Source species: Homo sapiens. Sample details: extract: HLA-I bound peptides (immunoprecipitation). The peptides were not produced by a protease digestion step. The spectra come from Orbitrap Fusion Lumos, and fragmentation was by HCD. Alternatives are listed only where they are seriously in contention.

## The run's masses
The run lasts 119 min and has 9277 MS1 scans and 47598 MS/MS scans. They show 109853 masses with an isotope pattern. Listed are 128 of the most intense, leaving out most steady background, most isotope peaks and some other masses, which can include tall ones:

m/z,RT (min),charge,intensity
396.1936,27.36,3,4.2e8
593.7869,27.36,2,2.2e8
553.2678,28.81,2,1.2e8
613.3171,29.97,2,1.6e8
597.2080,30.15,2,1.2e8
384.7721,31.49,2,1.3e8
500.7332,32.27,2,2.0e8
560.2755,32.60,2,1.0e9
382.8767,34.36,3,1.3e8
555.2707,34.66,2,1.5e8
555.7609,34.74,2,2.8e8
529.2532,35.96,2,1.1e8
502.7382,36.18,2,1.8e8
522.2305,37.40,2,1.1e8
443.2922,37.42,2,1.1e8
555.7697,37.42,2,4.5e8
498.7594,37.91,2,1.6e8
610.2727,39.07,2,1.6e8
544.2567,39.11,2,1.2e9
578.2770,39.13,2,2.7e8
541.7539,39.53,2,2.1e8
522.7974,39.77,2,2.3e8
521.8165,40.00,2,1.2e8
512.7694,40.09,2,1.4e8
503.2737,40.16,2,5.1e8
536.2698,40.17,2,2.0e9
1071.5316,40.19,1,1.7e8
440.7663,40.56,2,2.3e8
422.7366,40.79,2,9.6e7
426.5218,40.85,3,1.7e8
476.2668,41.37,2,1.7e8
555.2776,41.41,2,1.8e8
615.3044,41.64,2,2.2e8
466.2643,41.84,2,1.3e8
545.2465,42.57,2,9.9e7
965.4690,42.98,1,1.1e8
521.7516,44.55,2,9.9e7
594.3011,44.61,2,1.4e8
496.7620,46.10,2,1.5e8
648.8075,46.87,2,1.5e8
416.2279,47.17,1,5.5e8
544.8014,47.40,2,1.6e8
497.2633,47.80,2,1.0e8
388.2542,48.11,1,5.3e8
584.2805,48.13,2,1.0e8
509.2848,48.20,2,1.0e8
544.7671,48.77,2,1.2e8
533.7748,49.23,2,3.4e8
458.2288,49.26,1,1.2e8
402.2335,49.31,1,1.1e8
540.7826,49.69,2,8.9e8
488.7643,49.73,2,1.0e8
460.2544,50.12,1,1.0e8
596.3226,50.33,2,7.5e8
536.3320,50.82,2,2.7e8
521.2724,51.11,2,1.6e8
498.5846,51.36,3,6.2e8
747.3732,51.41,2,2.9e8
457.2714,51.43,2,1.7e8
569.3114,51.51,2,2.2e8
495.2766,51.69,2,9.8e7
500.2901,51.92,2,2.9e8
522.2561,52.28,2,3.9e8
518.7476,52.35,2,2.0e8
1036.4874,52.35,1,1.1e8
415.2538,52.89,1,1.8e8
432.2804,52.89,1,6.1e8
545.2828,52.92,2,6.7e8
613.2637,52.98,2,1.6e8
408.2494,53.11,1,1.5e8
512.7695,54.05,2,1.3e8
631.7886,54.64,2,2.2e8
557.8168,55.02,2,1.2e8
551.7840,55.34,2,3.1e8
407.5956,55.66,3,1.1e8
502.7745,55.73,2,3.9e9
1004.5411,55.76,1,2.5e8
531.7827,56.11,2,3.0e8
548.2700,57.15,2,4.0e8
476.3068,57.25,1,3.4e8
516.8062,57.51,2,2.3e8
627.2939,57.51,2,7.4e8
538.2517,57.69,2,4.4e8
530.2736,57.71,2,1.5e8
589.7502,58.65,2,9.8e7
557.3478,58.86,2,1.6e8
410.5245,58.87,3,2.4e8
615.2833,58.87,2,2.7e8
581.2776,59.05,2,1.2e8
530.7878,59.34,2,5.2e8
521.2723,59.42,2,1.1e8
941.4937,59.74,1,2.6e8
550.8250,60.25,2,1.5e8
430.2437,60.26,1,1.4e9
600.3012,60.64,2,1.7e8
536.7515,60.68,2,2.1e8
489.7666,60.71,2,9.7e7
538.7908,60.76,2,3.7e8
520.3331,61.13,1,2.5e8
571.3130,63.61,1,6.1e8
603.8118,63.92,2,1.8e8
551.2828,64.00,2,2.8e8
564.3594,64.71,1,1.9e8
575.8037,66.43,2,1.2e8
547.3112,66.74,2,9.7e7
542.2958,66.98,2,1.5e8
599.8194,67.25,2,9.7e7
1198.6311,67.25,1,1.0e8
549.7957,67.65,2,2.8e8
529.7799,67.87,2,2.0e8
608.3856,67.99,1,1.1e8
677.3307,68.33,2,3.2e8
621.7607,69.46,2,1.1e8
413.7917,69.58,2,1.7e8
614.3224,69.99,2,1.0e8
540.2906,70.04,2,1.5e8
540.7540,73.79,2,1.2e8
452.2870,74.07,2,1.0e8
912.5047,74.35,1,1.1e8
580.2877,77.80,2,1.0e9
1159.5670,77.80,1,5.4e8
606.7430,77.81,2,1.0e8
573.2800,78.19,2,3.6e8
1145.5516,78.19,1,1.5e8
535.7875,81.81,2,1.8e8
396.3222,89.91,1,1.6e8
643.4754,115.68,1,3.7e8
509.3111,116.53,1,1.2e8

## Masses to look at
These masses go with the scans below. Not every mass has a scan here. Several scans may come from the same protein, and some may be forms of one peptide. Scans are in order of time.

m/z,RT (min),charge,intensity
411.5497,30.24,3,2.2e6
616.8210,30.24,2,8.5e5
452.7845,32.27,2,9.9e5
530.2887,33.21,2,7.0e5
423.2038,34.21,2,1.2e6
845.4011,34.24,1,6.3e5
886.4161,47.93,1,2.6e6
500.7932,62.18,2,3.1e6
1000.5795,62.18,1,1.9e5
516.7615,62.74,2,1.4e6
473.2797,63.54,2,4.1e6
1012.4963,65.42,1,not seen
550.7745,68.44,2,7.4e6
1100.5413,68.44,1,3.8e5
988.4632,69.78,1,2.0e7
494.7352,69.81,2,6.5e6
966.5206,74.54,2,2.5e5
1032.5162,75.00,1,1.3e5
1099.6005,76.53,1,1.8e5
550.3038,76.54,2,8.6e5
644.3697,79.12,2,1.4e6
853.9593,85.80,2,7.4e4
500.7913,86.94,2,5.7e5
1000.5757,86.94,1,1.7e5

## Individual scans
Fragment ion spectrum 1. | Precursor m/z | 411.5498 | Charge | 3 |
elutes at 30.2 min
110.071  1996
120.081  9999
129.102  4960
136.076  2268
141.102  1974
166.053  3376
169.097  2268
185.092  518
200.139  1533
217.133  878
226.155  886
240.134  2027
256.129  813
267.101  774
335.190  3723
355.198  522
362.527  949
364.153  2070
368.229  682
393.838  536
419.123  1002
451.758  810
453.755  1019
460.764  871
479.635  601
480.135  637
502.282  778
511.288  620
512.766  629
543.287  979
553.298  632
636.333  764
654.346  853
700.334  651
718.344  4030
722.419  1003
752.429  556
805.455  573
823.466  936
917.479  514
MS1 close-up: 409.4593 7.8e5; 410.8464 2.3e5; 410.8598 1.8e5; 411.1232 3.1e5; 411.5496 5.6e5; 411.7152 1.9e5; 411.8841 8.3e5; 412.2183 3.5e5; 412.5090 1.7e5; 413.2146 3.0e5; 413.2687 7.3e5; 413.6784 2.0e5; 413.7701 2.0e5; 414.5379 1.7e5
Peak assignments:
y1 +M(+15.99): 166.053
y2 +T: 267.101
y3 +P: 364.153
y6 +PKE: 718.344
y8 +AK: 917.479
y10²⁺ +PA: 543.287
y10³⁺: 362.527
y6-CH4SO: 654.346
y6-H2O: 700.334
y10-CH4SO²⁺: 511.288
a2: 217.133
PAA internal: 240.134
PKE internal: 355.198
PAAK internal: 368.229
PKEPT internal: 553.298
Imm-F: 120.081
Candidate peptides:
1) FPAAKPKEPTM(+15.99)	almost certain

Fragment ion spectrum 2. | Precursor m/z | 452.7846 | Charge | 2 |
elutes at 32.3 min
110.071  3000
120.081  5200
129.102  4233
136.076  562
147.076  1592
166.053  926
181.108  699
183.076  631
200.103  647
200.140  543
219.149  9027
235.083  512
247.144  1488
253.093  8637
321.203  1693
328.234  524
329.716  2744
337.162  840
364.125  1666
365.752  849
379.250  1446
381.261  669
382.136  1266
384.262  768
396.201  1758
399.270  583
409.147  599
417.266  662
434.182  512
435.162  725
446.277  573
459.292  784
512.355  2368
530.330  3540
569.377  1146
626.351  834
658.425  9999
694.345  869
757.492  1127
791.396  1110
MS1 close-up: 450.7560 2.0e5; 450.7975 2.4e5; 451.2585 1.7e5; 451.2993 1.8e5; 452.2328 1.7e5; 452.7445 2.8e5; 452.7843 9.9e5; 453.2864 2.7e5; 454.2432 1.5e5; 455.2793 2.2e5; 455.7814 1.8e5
Peak assignments:
y2 +GA: 147.076
y5 +KAL: 459.292
y6 +A: 530.330
y7 +K: 658.425
y7²⁺: 329.716
y8 +V: 757.492
y8²⁺: 379.250
b2 +FV: 247.144
b4 +KA: 446.277
y7-NH3²⁺: 321.203
a2: 219.149
KA internal: 200.140
KAK internal: 328.234
AKAL internal: 384.262
KAKA internal: 399.270
Imm-F: 120.081
Candidate peptides:
1) FVKAKALGA	almost certain

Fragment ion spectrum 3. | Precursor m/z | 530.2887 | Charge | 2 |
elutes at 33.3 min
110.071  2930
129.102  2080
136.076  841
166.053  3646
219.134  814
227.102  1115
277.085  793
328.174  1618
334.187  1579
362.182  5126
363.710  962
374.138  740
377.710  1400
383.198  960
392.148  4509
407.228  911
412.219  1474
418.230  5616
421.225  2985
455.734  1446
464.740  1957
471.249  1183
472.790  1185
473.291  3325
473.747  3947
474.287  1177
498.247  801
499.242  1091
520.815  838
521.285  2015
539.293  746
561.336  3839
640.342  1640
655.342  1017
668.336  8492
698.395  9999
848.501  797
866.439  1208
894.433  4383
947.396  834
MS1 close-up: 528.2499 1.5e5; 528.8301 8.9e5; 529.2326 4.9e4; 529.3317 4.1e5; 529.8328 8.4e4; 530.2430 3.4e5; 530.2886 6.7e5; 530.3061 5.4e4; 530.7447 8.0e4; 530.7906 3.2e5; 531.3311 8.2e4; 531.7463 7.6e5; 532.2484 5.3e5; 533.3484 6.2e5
Peak assignments:
y2 +SL: 219.134
y5 +RVS: 561.336
y6 +H: 698.395
y7²⁺ +H: 418.230
b3 +(-17.03)-QIH: 362.182
b4 +H: 499.242
b5 +R: 655.342
b5²⁺: 328.174
b6²⁺ +V: 377.710
b7²⁺ +S: 421.225
b8²⁺ +S: 464.740
b7-H2O²⁺: 412.219
b8-H2O²⁺: 455.734
a3: 334.187
a4: 471.249
precursor-H2O²⁺: 521.285
Imm-H: 110.071
Candidate peptides:
1) (-17.03)-QIHHRVSSL	almost certain
Probable second peptide in the scan: GPDRLEPEM(+15.99)/2 at m/z 530.24, with y1 166.053, y3 392.148, b5 539.293, b6 668.336, b8 894.433

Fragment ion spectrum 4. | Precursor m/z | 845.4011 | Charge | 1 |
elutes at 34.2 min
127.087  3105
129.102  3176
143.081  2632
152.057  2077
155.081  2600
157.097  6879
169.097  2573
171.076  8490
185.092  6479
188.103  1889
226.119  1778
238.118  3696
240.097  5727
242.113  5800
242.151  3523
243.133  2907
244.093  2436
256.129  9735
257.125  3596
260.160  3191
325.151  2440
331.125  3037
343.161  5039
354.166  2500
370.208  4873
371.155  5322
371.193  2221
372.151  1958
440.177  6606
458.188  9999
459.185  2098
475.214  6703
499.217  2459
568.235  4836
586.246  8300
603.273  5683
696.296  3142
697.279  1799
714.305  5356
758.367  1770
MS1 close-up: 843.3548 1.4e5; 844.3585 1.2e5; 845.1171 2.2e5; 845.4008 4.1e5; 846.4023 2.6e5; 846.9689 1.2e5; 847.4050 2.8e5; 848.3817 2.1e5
Peak assignments:
y2 +QL: 260.160
y7: 758.367
b2 +SP: 185.092
b3 +A: 256.129
b4 +S: 343.161
b5 +D: 458.188
b6 +Q: 586.246
b7 +Q: 714.305
y2-H2O: 242.151
y3-H2O: 370.208
b4-H2O: 325.151
b5-H2O: 440.177
b6-H2O: 568.235
b7-H2O: 696.296
b7-NH3: 697.279
a2: 157.097
PA internal: 169.097
DQ internal: 244.093
QQ internal: 257.125
SDQ internal: 331.125
PASD internal: 371.155
DQQ internal: 372.151
SDQQ internal: 459.185
PASDQ internal: 499.217
Candidate peptides:
1) SPASDQQL	almost certain

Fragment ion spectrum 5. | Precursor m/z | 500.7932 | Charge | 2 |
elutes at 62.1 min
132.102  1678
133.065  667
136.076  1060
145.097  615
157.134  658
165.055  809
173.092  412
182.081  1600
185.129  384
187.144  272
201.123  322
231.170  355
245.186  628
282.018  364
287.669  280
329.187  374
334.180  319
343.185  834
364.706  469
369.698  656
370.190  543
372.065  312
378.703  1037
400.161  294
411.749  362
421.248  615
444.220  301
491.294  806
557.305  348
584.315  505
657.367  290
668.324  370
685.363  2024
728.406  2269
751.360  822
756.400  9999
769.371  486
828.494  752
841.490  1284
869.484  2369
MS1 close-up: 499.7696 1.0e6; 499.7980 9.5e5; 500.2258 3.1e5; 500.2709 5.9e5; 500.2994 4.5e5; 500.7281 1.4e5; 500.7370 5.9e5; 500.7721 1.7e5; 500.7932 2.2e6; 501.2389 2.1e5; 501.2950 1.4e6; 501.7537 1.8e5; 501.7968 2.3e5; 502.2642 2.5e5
Peak assignments:
y1 +L: 132.102
y2 +I: 245.186
y7: 828.494
b2 +TA: 173.092
b4 +DR: 444.220
b5 +L: 557.305
b6 +Q: 685.363
b6²⁺: 343.185
b7 +A: 756.400
b7²⁺: 378.703
b8 +I: 869.484
b6-H2O²⁺: 334.180
b7-H2O²⁺: 369.698
b7-NH3²⁺: 370.190
a2: 145.097
a6: 657.367
a7: 728.406
a8: 841.490
AI-CO internal: 157.134
AI internal: 185.129
Candidate peptides:
1) TADRLQAIL	almost certain

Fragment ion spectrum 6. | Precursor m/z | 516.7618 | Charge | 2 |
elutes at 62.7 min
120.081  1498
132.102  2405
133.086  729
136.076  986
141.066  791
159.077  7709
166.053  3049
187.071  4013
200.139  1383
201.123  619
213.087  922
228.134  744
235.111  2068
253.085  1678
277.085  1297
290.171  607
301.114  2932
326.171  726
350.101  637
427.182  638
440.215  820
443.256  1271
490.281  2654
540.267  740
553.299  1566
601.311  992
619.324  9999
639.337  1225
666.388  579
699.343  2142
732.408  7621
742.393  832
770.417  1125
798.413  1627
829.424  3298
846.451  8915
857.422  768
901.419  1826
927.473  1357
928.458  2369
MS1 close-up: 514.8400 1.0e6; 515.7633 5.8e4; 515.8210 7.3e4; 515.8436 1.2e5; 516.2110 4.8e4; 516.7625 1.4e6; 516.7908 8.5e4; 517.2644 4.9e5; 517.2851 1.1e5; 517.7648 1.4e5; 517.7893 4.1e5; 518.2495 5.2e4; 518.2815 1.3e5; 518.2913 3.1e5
Peak assignments:
y1 +L: 132.102
y2 +C: 235.111
y4 +RV: 490.281
y5 +E: 619.324
y6 +L: 732.408
y7 +N: 846.451
b2 +DA: 187.071
b3 +N: 301.114
b6 +LER: 699.343
b7 +V: 798.413
b8 +C: 901.419
y5-H2O: 601.311
y7-NH3: 829.424
a2: 159.077
a7: 770.417
NL-CO internal: 200.139
NL internal: 228.134
Candidate peptides:
1) DANLERVCL	almost certain

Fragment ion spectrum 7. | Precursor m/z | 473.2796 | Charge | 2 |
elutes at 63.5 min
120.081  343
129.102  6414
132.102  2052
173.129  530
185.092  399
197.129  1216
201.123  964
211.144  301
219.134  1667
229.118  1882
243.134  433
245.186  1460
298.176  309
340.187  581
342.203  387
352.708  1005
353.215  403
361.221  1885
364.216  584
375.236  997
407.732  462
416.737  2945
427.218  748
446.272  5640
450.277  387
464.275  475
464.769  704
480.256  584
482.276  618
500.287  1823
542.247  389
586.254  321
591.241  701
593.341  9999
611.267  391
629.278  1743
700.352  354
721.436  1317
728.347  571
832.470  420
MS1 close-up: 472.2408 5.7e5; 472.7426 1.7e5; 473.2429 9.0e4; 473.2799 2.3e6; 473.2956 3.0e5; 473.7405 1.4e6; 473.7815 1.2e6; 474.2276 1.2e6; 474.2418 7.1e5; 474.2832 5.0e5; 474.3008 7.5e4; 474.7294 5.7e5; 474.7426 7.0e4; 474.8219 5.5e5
Peak assignments:
y1 +L: 132.102
y2 +S: 219.134
y3 +R: 375.236
y4 +A: 446.272
y5 +F: 593.341
y6 +K: 721.436
y6²⁺: 361.221
b3 +(-17.03)-QLK: 353.215
b4 +F: 500.287
b6²⁺ +AR: 364.216
b7²⁺ +S: 407.732
y2-H2O: 201.123
y6-NH3²⁺: 352.708
b4-H2O: 482.276
a2: 197.129
precursor-H2O²⁺: 464.275
precursor-NH3²⁺: 464.769
Imm-F: 120.081
Candidate peptides:
1) (-17.03)-QLKFARSL	almost certain

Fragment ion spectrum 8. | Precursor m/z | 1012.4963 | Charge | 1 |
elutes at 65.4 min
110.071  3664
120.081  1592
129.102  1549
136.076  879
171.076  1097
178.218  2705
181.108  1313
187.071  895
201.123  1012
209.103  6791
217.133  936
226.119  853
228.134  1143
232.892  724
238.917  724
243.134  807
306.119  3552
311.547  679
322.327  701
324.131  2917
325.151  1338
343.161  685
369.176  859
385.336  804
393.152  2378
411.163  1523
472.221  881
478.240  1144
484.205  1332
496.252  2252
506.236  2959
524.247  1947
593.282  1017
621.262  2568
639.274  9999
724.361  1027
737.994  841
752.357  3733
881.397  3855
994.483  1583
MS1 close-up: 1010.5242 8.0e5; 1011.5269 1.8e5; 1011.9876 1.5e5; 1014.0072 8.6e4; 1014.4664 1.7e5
Peak assignments:
b2 +HA: 209.103
b3 +D: 324.131
b4 +S: 411.163
b5 +I: 524.247
b6 +D: 639.274
b7 +L: 752.357
b8 +E: 881.397
y2-H2O: 243.134
b4-H2O: 393.152
b5-H2O: 506.236
b6-H2O: 621.262
a2: 181.108
a5: 496.252
a7: 724.361
precursor-H2O: 994.483
AD internal: 187.071
SI internal: 201.123
Imm-H: 110.071
Candidate peptides:
1) HADSIDLEL	almost certain

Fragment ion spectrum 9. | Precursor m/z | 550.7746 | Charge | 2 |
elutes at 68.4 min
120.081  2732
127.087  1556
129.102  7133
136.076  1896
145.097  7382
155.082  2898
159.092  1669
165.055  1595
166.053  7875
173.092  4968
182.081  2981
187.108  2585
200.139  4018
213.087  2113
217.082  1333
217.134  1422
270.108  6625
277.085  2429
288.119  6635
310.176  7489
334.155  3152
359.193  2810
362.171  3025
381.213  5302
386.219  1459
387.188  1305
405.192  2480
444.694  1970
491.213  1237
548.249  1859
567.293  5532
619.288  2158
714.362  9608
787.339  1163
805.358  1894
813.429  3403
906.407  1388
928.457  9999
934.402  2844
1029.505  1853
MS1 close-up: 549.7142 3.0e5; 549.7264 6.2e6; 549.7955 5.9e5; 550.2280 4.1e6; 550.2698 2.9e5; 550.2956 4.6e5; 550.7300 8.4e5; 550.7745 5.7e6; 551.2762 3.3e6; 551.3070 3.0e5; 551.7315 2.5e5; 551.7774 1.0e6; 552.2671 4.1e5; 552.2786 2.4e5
Peak assignments:
y1 +Y: 182.081
y2 +K: 310.176
y3 +A: 381.213
y4 +W: 567.293
y5 +F: 714.362
y6 +V: 813.429
y7 +D: 928.457
y8 +T: 1029.505
b2 +AT: 173.092
b3 +D: 288.119
b4 +V: 387.188
b2-H2O: 155.082
b3-H2O: 270.108
a2: 145.097
a4: 359.193
AK internal: 200.139
TD internal: 217.082
FW internal: 334.155
DVF internal: 362.171
WAK internal: 386.219
FWA internal: 405.192
DVFW internal: 548.249
Imm-F: 120.081
Imm-Y: 136.076
Imm-W: 159.092
Candidate peptides:
1) ATDVFWAKY	almost certain

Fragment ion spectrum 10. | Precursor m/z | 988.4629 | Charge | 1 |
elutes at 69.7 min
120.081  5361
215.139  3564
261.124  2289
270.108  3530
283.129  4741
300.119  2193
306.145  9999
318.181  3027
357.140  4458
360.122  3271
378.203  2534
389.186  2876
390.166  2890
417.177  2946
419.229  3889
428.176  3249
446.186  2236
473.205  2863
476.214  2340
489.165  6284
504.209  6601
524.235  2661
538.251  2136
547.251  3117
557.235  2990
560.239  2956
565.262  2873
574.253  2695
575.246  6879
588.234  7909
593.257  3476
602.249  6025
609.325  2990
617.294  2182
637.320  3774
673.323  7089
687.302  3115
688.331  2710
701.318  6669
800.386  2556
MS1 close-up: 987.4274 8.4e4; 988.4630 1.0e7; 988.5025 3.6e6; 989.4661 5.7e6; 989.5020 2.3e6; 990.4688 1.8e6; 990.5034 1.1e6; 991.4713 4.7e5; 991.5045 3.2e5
Peak assignments:
y2 +TY: 283.129
b5: 446.186
b6 +F: 593.257
y3-H2O: 378.203
b5-H2O: 428.176
b6-H2O: 575.246
b7-H2O: 688.331
a6: 565.262
Imm-F: 120.081
Candidate peptides:
1) ASETGFLTY	highly likely
2) GTGETFLYT	less likely
Different peptides fit this precursor.

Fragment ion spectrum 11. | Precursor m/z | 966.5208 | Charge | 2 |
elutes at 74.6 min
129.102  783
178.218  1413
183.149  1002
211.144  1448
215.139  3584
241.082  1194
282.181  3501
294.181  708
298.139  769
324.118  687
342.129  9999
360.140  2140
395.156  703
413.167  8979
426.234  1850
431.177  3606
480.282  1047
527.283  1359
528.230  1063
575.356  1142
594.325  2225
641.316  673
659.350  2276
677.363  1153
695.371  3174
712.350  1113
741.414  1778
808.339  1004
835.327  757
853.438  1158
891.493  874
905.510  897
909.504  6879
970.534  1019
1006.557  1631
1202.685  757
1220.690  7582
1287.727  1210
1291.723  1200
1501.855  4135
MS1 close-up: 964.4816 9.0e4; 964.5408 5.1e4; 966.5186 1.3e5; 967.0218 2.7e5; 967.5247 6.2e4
Peak assignments:
y2 +PV: 215.139
y7: 741.414
y9 +PA: 909.504
y12 +PTI: 1220.690
y13 +A: 1291.723
y15 +PL: 1501.855
b3 +(+42.01)-SET: 360.140
b4 +A: 431.177
b5 +P: 528.230
b6 +L: 641.316
b7 +A: 712.350
y9-H2O: 891.493
y12-H2O: 1202.685
b2-H2O: 241.082
b3-H2O: 342.129
b4-H2O: 413.167
PL-CO internal: 183.149
PL internal: 211.144
APL internal: 282.181
PAE internal: 298.139
PAEK internal: 426.234
PLAPT internal: 480.282
PAEKT internal: 527.283
PAPAEK internal: 594.325
Candidate peptides:
1) (+42.01)-SETAPLAPTIPAPAEKTPV	highly likely

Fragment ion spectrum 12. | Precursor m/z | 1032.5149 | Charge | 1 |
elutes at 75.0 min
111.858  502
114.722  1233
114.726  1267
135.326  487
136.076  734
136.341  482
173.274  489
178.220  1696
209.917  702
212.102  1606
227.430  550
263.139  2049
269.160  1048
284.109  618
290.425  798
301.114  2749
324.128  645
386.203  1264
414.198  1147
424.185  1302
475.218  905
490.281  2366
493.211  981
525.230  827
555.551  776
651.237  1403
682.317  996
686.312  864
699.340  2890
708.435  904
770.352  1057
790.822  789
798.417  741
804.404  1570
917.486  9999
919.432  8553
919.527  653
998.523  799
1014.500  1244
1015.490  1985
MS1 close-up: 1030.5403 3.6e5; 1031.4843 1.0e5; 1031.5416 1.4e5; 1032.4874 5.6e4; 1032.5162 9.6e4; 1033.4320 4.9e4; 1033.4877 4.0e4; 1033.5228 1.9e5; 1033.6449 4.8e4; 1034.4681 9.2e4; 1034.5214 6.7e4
The same neutral mass as scan 6, in a different charge state, but 12 min later. Recurring here: that scan's b3, b6, b7 and y4.
Peak assignments:
y4: 490.281
y8: 917.486
b3 +DAN: 301.114
b4 +L: 414.198
b6 +ER: 699.340
b7 +V: 798.417
b5-H2O: 525.230
b6-NH3: 682.317
a4: 386.203
precursor-H2O: 1014.500
precursor-NH3: 1015.490
Candidate peptides:
1) DANLERVCL	almost certain

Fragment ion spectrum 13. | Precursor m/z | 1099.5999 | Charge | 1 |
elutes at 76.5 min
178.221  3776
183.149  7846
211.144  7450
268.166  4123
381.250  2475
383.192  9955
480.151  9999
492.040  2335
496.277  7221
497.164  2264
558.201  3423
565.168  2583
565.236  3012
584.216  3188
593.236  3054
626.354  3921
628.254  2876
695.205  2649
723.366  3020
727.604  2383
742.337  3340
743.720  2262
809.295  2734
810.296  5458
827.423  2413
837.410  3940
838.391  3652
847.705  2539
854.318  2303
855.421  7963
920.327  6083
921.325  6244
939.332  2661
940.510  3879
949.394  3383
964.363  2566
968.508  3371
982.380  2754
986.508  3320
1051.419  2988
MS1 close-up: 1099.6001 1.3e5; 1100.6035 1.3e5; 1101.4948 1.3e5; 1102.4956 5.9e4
Peak assignments:
y10: 986.508
b2 +LP: 211.144
b4 +IG: 381.250
b5 +D: 496.277
b9: 855.421
b10 +L: 968.508
b8-H2O: 723.366
b9-H2O: 837.410
b9-NH3: 838.391
a2: 183.149
a9: 827.423
a10: 940.510
PIG internal: 268.166
PIGD internal: 383.192
Candidate peptides:
1) LPIGDSASNLL	almost certain

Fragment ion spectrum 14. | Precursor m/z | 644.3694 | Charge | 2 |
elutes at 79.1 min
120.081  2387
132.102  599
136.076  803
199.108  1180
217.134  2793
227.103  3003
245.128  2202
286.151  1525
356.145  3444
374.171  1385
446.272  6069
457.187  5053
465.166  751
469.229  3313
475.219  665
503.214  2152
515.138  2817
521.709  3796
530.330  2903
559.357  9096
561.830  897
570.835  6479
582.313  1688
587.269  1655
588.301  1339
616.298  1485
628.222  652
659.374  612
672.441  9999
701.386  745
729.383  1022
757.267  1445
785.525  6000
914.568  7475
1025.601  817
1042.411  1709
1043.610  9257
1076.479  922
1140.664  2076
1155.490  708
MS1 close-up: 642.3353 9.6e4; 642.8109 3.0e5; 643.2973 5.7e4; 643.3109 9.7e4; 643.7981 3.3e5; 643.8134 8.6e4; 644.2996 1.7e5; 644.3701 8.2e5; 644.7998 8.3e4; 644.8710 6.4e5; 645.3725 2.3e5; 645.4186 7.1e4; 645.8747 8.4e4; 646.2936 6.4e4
Peak assignments:
y1 +I: 132.102
y4 +GRT: 446.272
y5 +I: 559.357
y6 +I: 672.441
y7 +L: 785.525
y8 +E: 914.568
y9 +E: 1043.610
y10 +P: 1140.664
y10²⁺: 570.835
b2 +FP: 245.128
b3 +E: 374.171
b4 +E: 503.214
b5 +L: 616.298
b6 +I: 729.383
y9-H2O: 1025.601
y10-H2O²⁺: 561.830
a2: 217.134
a4: 475.219
a5: 588.301
a6: 701.386
PE-CO internal: 199.108
PE internal: 227.103
PEE internal: 356.145
PEEL internal: 469.229
PEELI internal: 582.313
Imm-F: 120.081
Candidate peptides:
1) FPEELIIGRTI	almost certain

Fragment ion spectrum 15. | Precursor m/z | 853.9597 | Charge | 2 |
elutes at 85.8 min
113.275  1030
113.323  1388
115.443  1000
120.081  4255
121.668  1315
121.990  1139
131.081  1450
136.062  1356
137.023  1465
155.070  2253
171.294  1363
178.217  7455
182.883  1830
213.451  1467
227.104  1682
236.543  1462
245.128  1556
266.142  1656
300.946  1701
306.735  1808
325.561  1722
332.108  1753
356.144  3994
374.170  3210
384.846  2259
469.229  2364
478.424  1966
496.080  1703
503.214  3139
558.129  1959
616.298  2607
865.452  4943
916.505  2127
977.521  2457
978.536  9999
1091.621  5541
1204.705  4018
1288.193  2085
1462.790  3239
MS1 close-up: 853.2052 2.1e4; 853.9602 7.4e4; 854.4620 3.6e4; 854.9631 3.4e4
Relative to scan 14, this peptide measures about 419.18 Da heavier. Shared peaks include scan 14's b2, b3, b4 and b5. Shifted by that mass: that scan's y4 to 865.452 (y8 here), y5 to 978.536 (y9 here), y6 to 1091.621 (y10 here), y7 to 1204.705 (y11 here), y9 to 1462.790 (y13 here).
Peak assignments:
y8: 865.452
y9 +I: 978.536
y10 +I: 1091.621
y11 +L: 1204.705
y13 +EE: 1462.790
b2 +FP: 245.128
b3 +E: 374.170
b4 +E: 503.214
b5 +L: 616.298
PE internal: 227.104
PEE internal: 356.144
PEEL internal: 469.229
Imm-F: 120.081
Candidate peptides:
1) FPEELIIGRTINGTF	highly likely

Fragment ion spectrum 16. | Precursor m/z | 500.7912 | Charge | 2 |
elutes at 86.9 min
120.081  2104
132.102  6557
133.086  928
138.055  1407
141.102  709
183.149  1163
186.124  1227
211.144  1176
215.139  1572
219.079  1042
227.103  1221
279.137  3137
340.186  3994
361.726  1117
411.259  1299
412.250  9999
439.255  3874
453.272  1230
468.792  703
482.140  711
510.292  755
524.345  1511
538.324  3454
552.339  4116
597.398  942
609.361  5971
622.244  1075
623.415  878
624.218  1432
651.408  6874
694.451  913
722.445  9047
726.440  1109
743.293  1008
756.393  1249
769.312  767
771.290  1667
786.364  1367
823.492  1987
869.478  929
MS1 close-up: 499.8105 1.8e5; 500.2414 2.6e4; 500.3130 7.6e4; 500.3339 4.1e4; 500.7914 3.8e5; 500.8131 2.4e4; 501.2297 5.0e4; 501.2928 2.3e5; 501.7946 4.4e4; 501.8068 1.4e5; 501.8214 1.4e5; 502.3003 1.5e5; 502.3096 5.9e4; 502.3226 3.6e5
Peak assignments:
y1 +L: 132.102
y2 +M(+15.99): 279.137
b2 +IP: 211.144
b3 +E: 340.186
b4 +L: 453.272
b5 +V: 552.339
b6 +V: 651.408
b7 +A: 722.445
b8 +M(+15.99): 869.478
y2-CH4SO: 215.139
y6-CH4SO: 597.398
y7-CH4SO: 726.440
y8-CH4SO: 823.492
a2: 183.149
a5: 524.345
a6: 623.415
a7: 694.451
precursor-CH4SO²⁺: 468.792
AM(+15.99) internal: 219.079
PE internal: 227.103
PELV internal: 439.255
PELVV internal: 538.324
PELVVA internal: 609.361
Candidate peptides:
1) IPELVVAM(+15.99)L	almost certain

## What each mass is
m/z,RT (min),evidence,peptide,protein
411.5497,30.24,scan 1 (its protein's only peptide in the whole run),FPAAKPKEPTM(+15.99),INF2 (rests on one peptide)
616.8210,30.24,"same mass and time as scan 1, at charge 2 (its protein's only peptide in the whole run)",FPAAKPKEPTM(+15.99),INF2 (rests on one peptide)
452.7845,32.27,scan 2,FVKAKALGA,ADH4
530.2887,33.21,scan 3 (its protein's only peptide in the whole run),(-17.03)-QIHHRVSSL,FTCD (rests on one peptide)
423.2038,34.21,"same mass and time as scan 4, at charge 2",SPASDQQL,ADH4
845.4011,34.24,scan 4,SPASDQQL,ADH4
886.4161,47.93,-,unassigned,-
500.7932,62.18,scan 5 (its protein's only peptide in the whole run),TADRLQAIL,AGT (rests on one peptide)
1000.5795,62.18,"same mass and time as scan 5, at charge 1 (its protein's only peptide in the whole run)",TADRLQAIL,AGT (rests on one peptide)
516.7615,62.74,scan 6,DANLERVCL,ADH4
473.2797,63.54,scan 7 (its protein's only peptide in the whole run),(-17.03)-QLKFARSL,RPL15 (rests on one peptide)
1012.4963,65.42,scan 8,HADSIDLEL,CAMTA1
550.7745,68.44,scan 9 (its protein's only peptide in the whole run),ATDVFWAKY,F2 (rests on one peptide)
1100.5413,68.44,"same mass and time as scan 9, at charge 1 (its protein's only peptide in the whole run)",ATDVFWAKY,F2 (rests on one peptide)
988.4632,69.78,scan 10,ASETGFLTY,WDR46
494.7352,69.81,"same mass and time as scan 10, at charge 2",ASETGFLTY,WDR46
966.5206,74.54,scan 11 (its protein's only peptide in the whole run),(+42.01)-SETAPLAPTIPAPAEKTPV,H1-3 (rests on one peptide)
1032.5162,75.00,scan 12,DANLERVCL,ADH4
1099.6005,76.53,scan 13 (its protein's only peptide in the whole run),LPIGDSASNLL,CTPS2 (rests on one peptide)
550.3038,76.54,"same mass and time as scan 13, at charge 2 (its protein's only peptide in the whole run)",LPIGDSASNLL,CTPS2 (rests on one peptide)
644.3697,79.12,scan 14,FPEELIIGRTI,ADH4
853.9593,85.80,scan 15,FPEELIIGRTINGTF,ADH4
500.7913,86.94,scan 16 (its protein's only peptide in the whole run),IPELVVAM(+15.99)L,ACSS2 (rests on one peptide)
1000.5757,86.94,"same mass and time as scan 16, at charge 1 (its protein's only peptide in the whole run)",IPELVVAM(+15.99)L,ACSS2 (rests on one peptide)

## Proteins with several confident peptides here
- Scans 2, 4, 6, 12, 14 and 15: 5 peptides of All-trans-retinol dehydrogenase [NAD(+)] ADH4 (ADH4, P08319). These scans cover residues 121-128, 169-177, 235-243 and 310-324 of its 380 residues.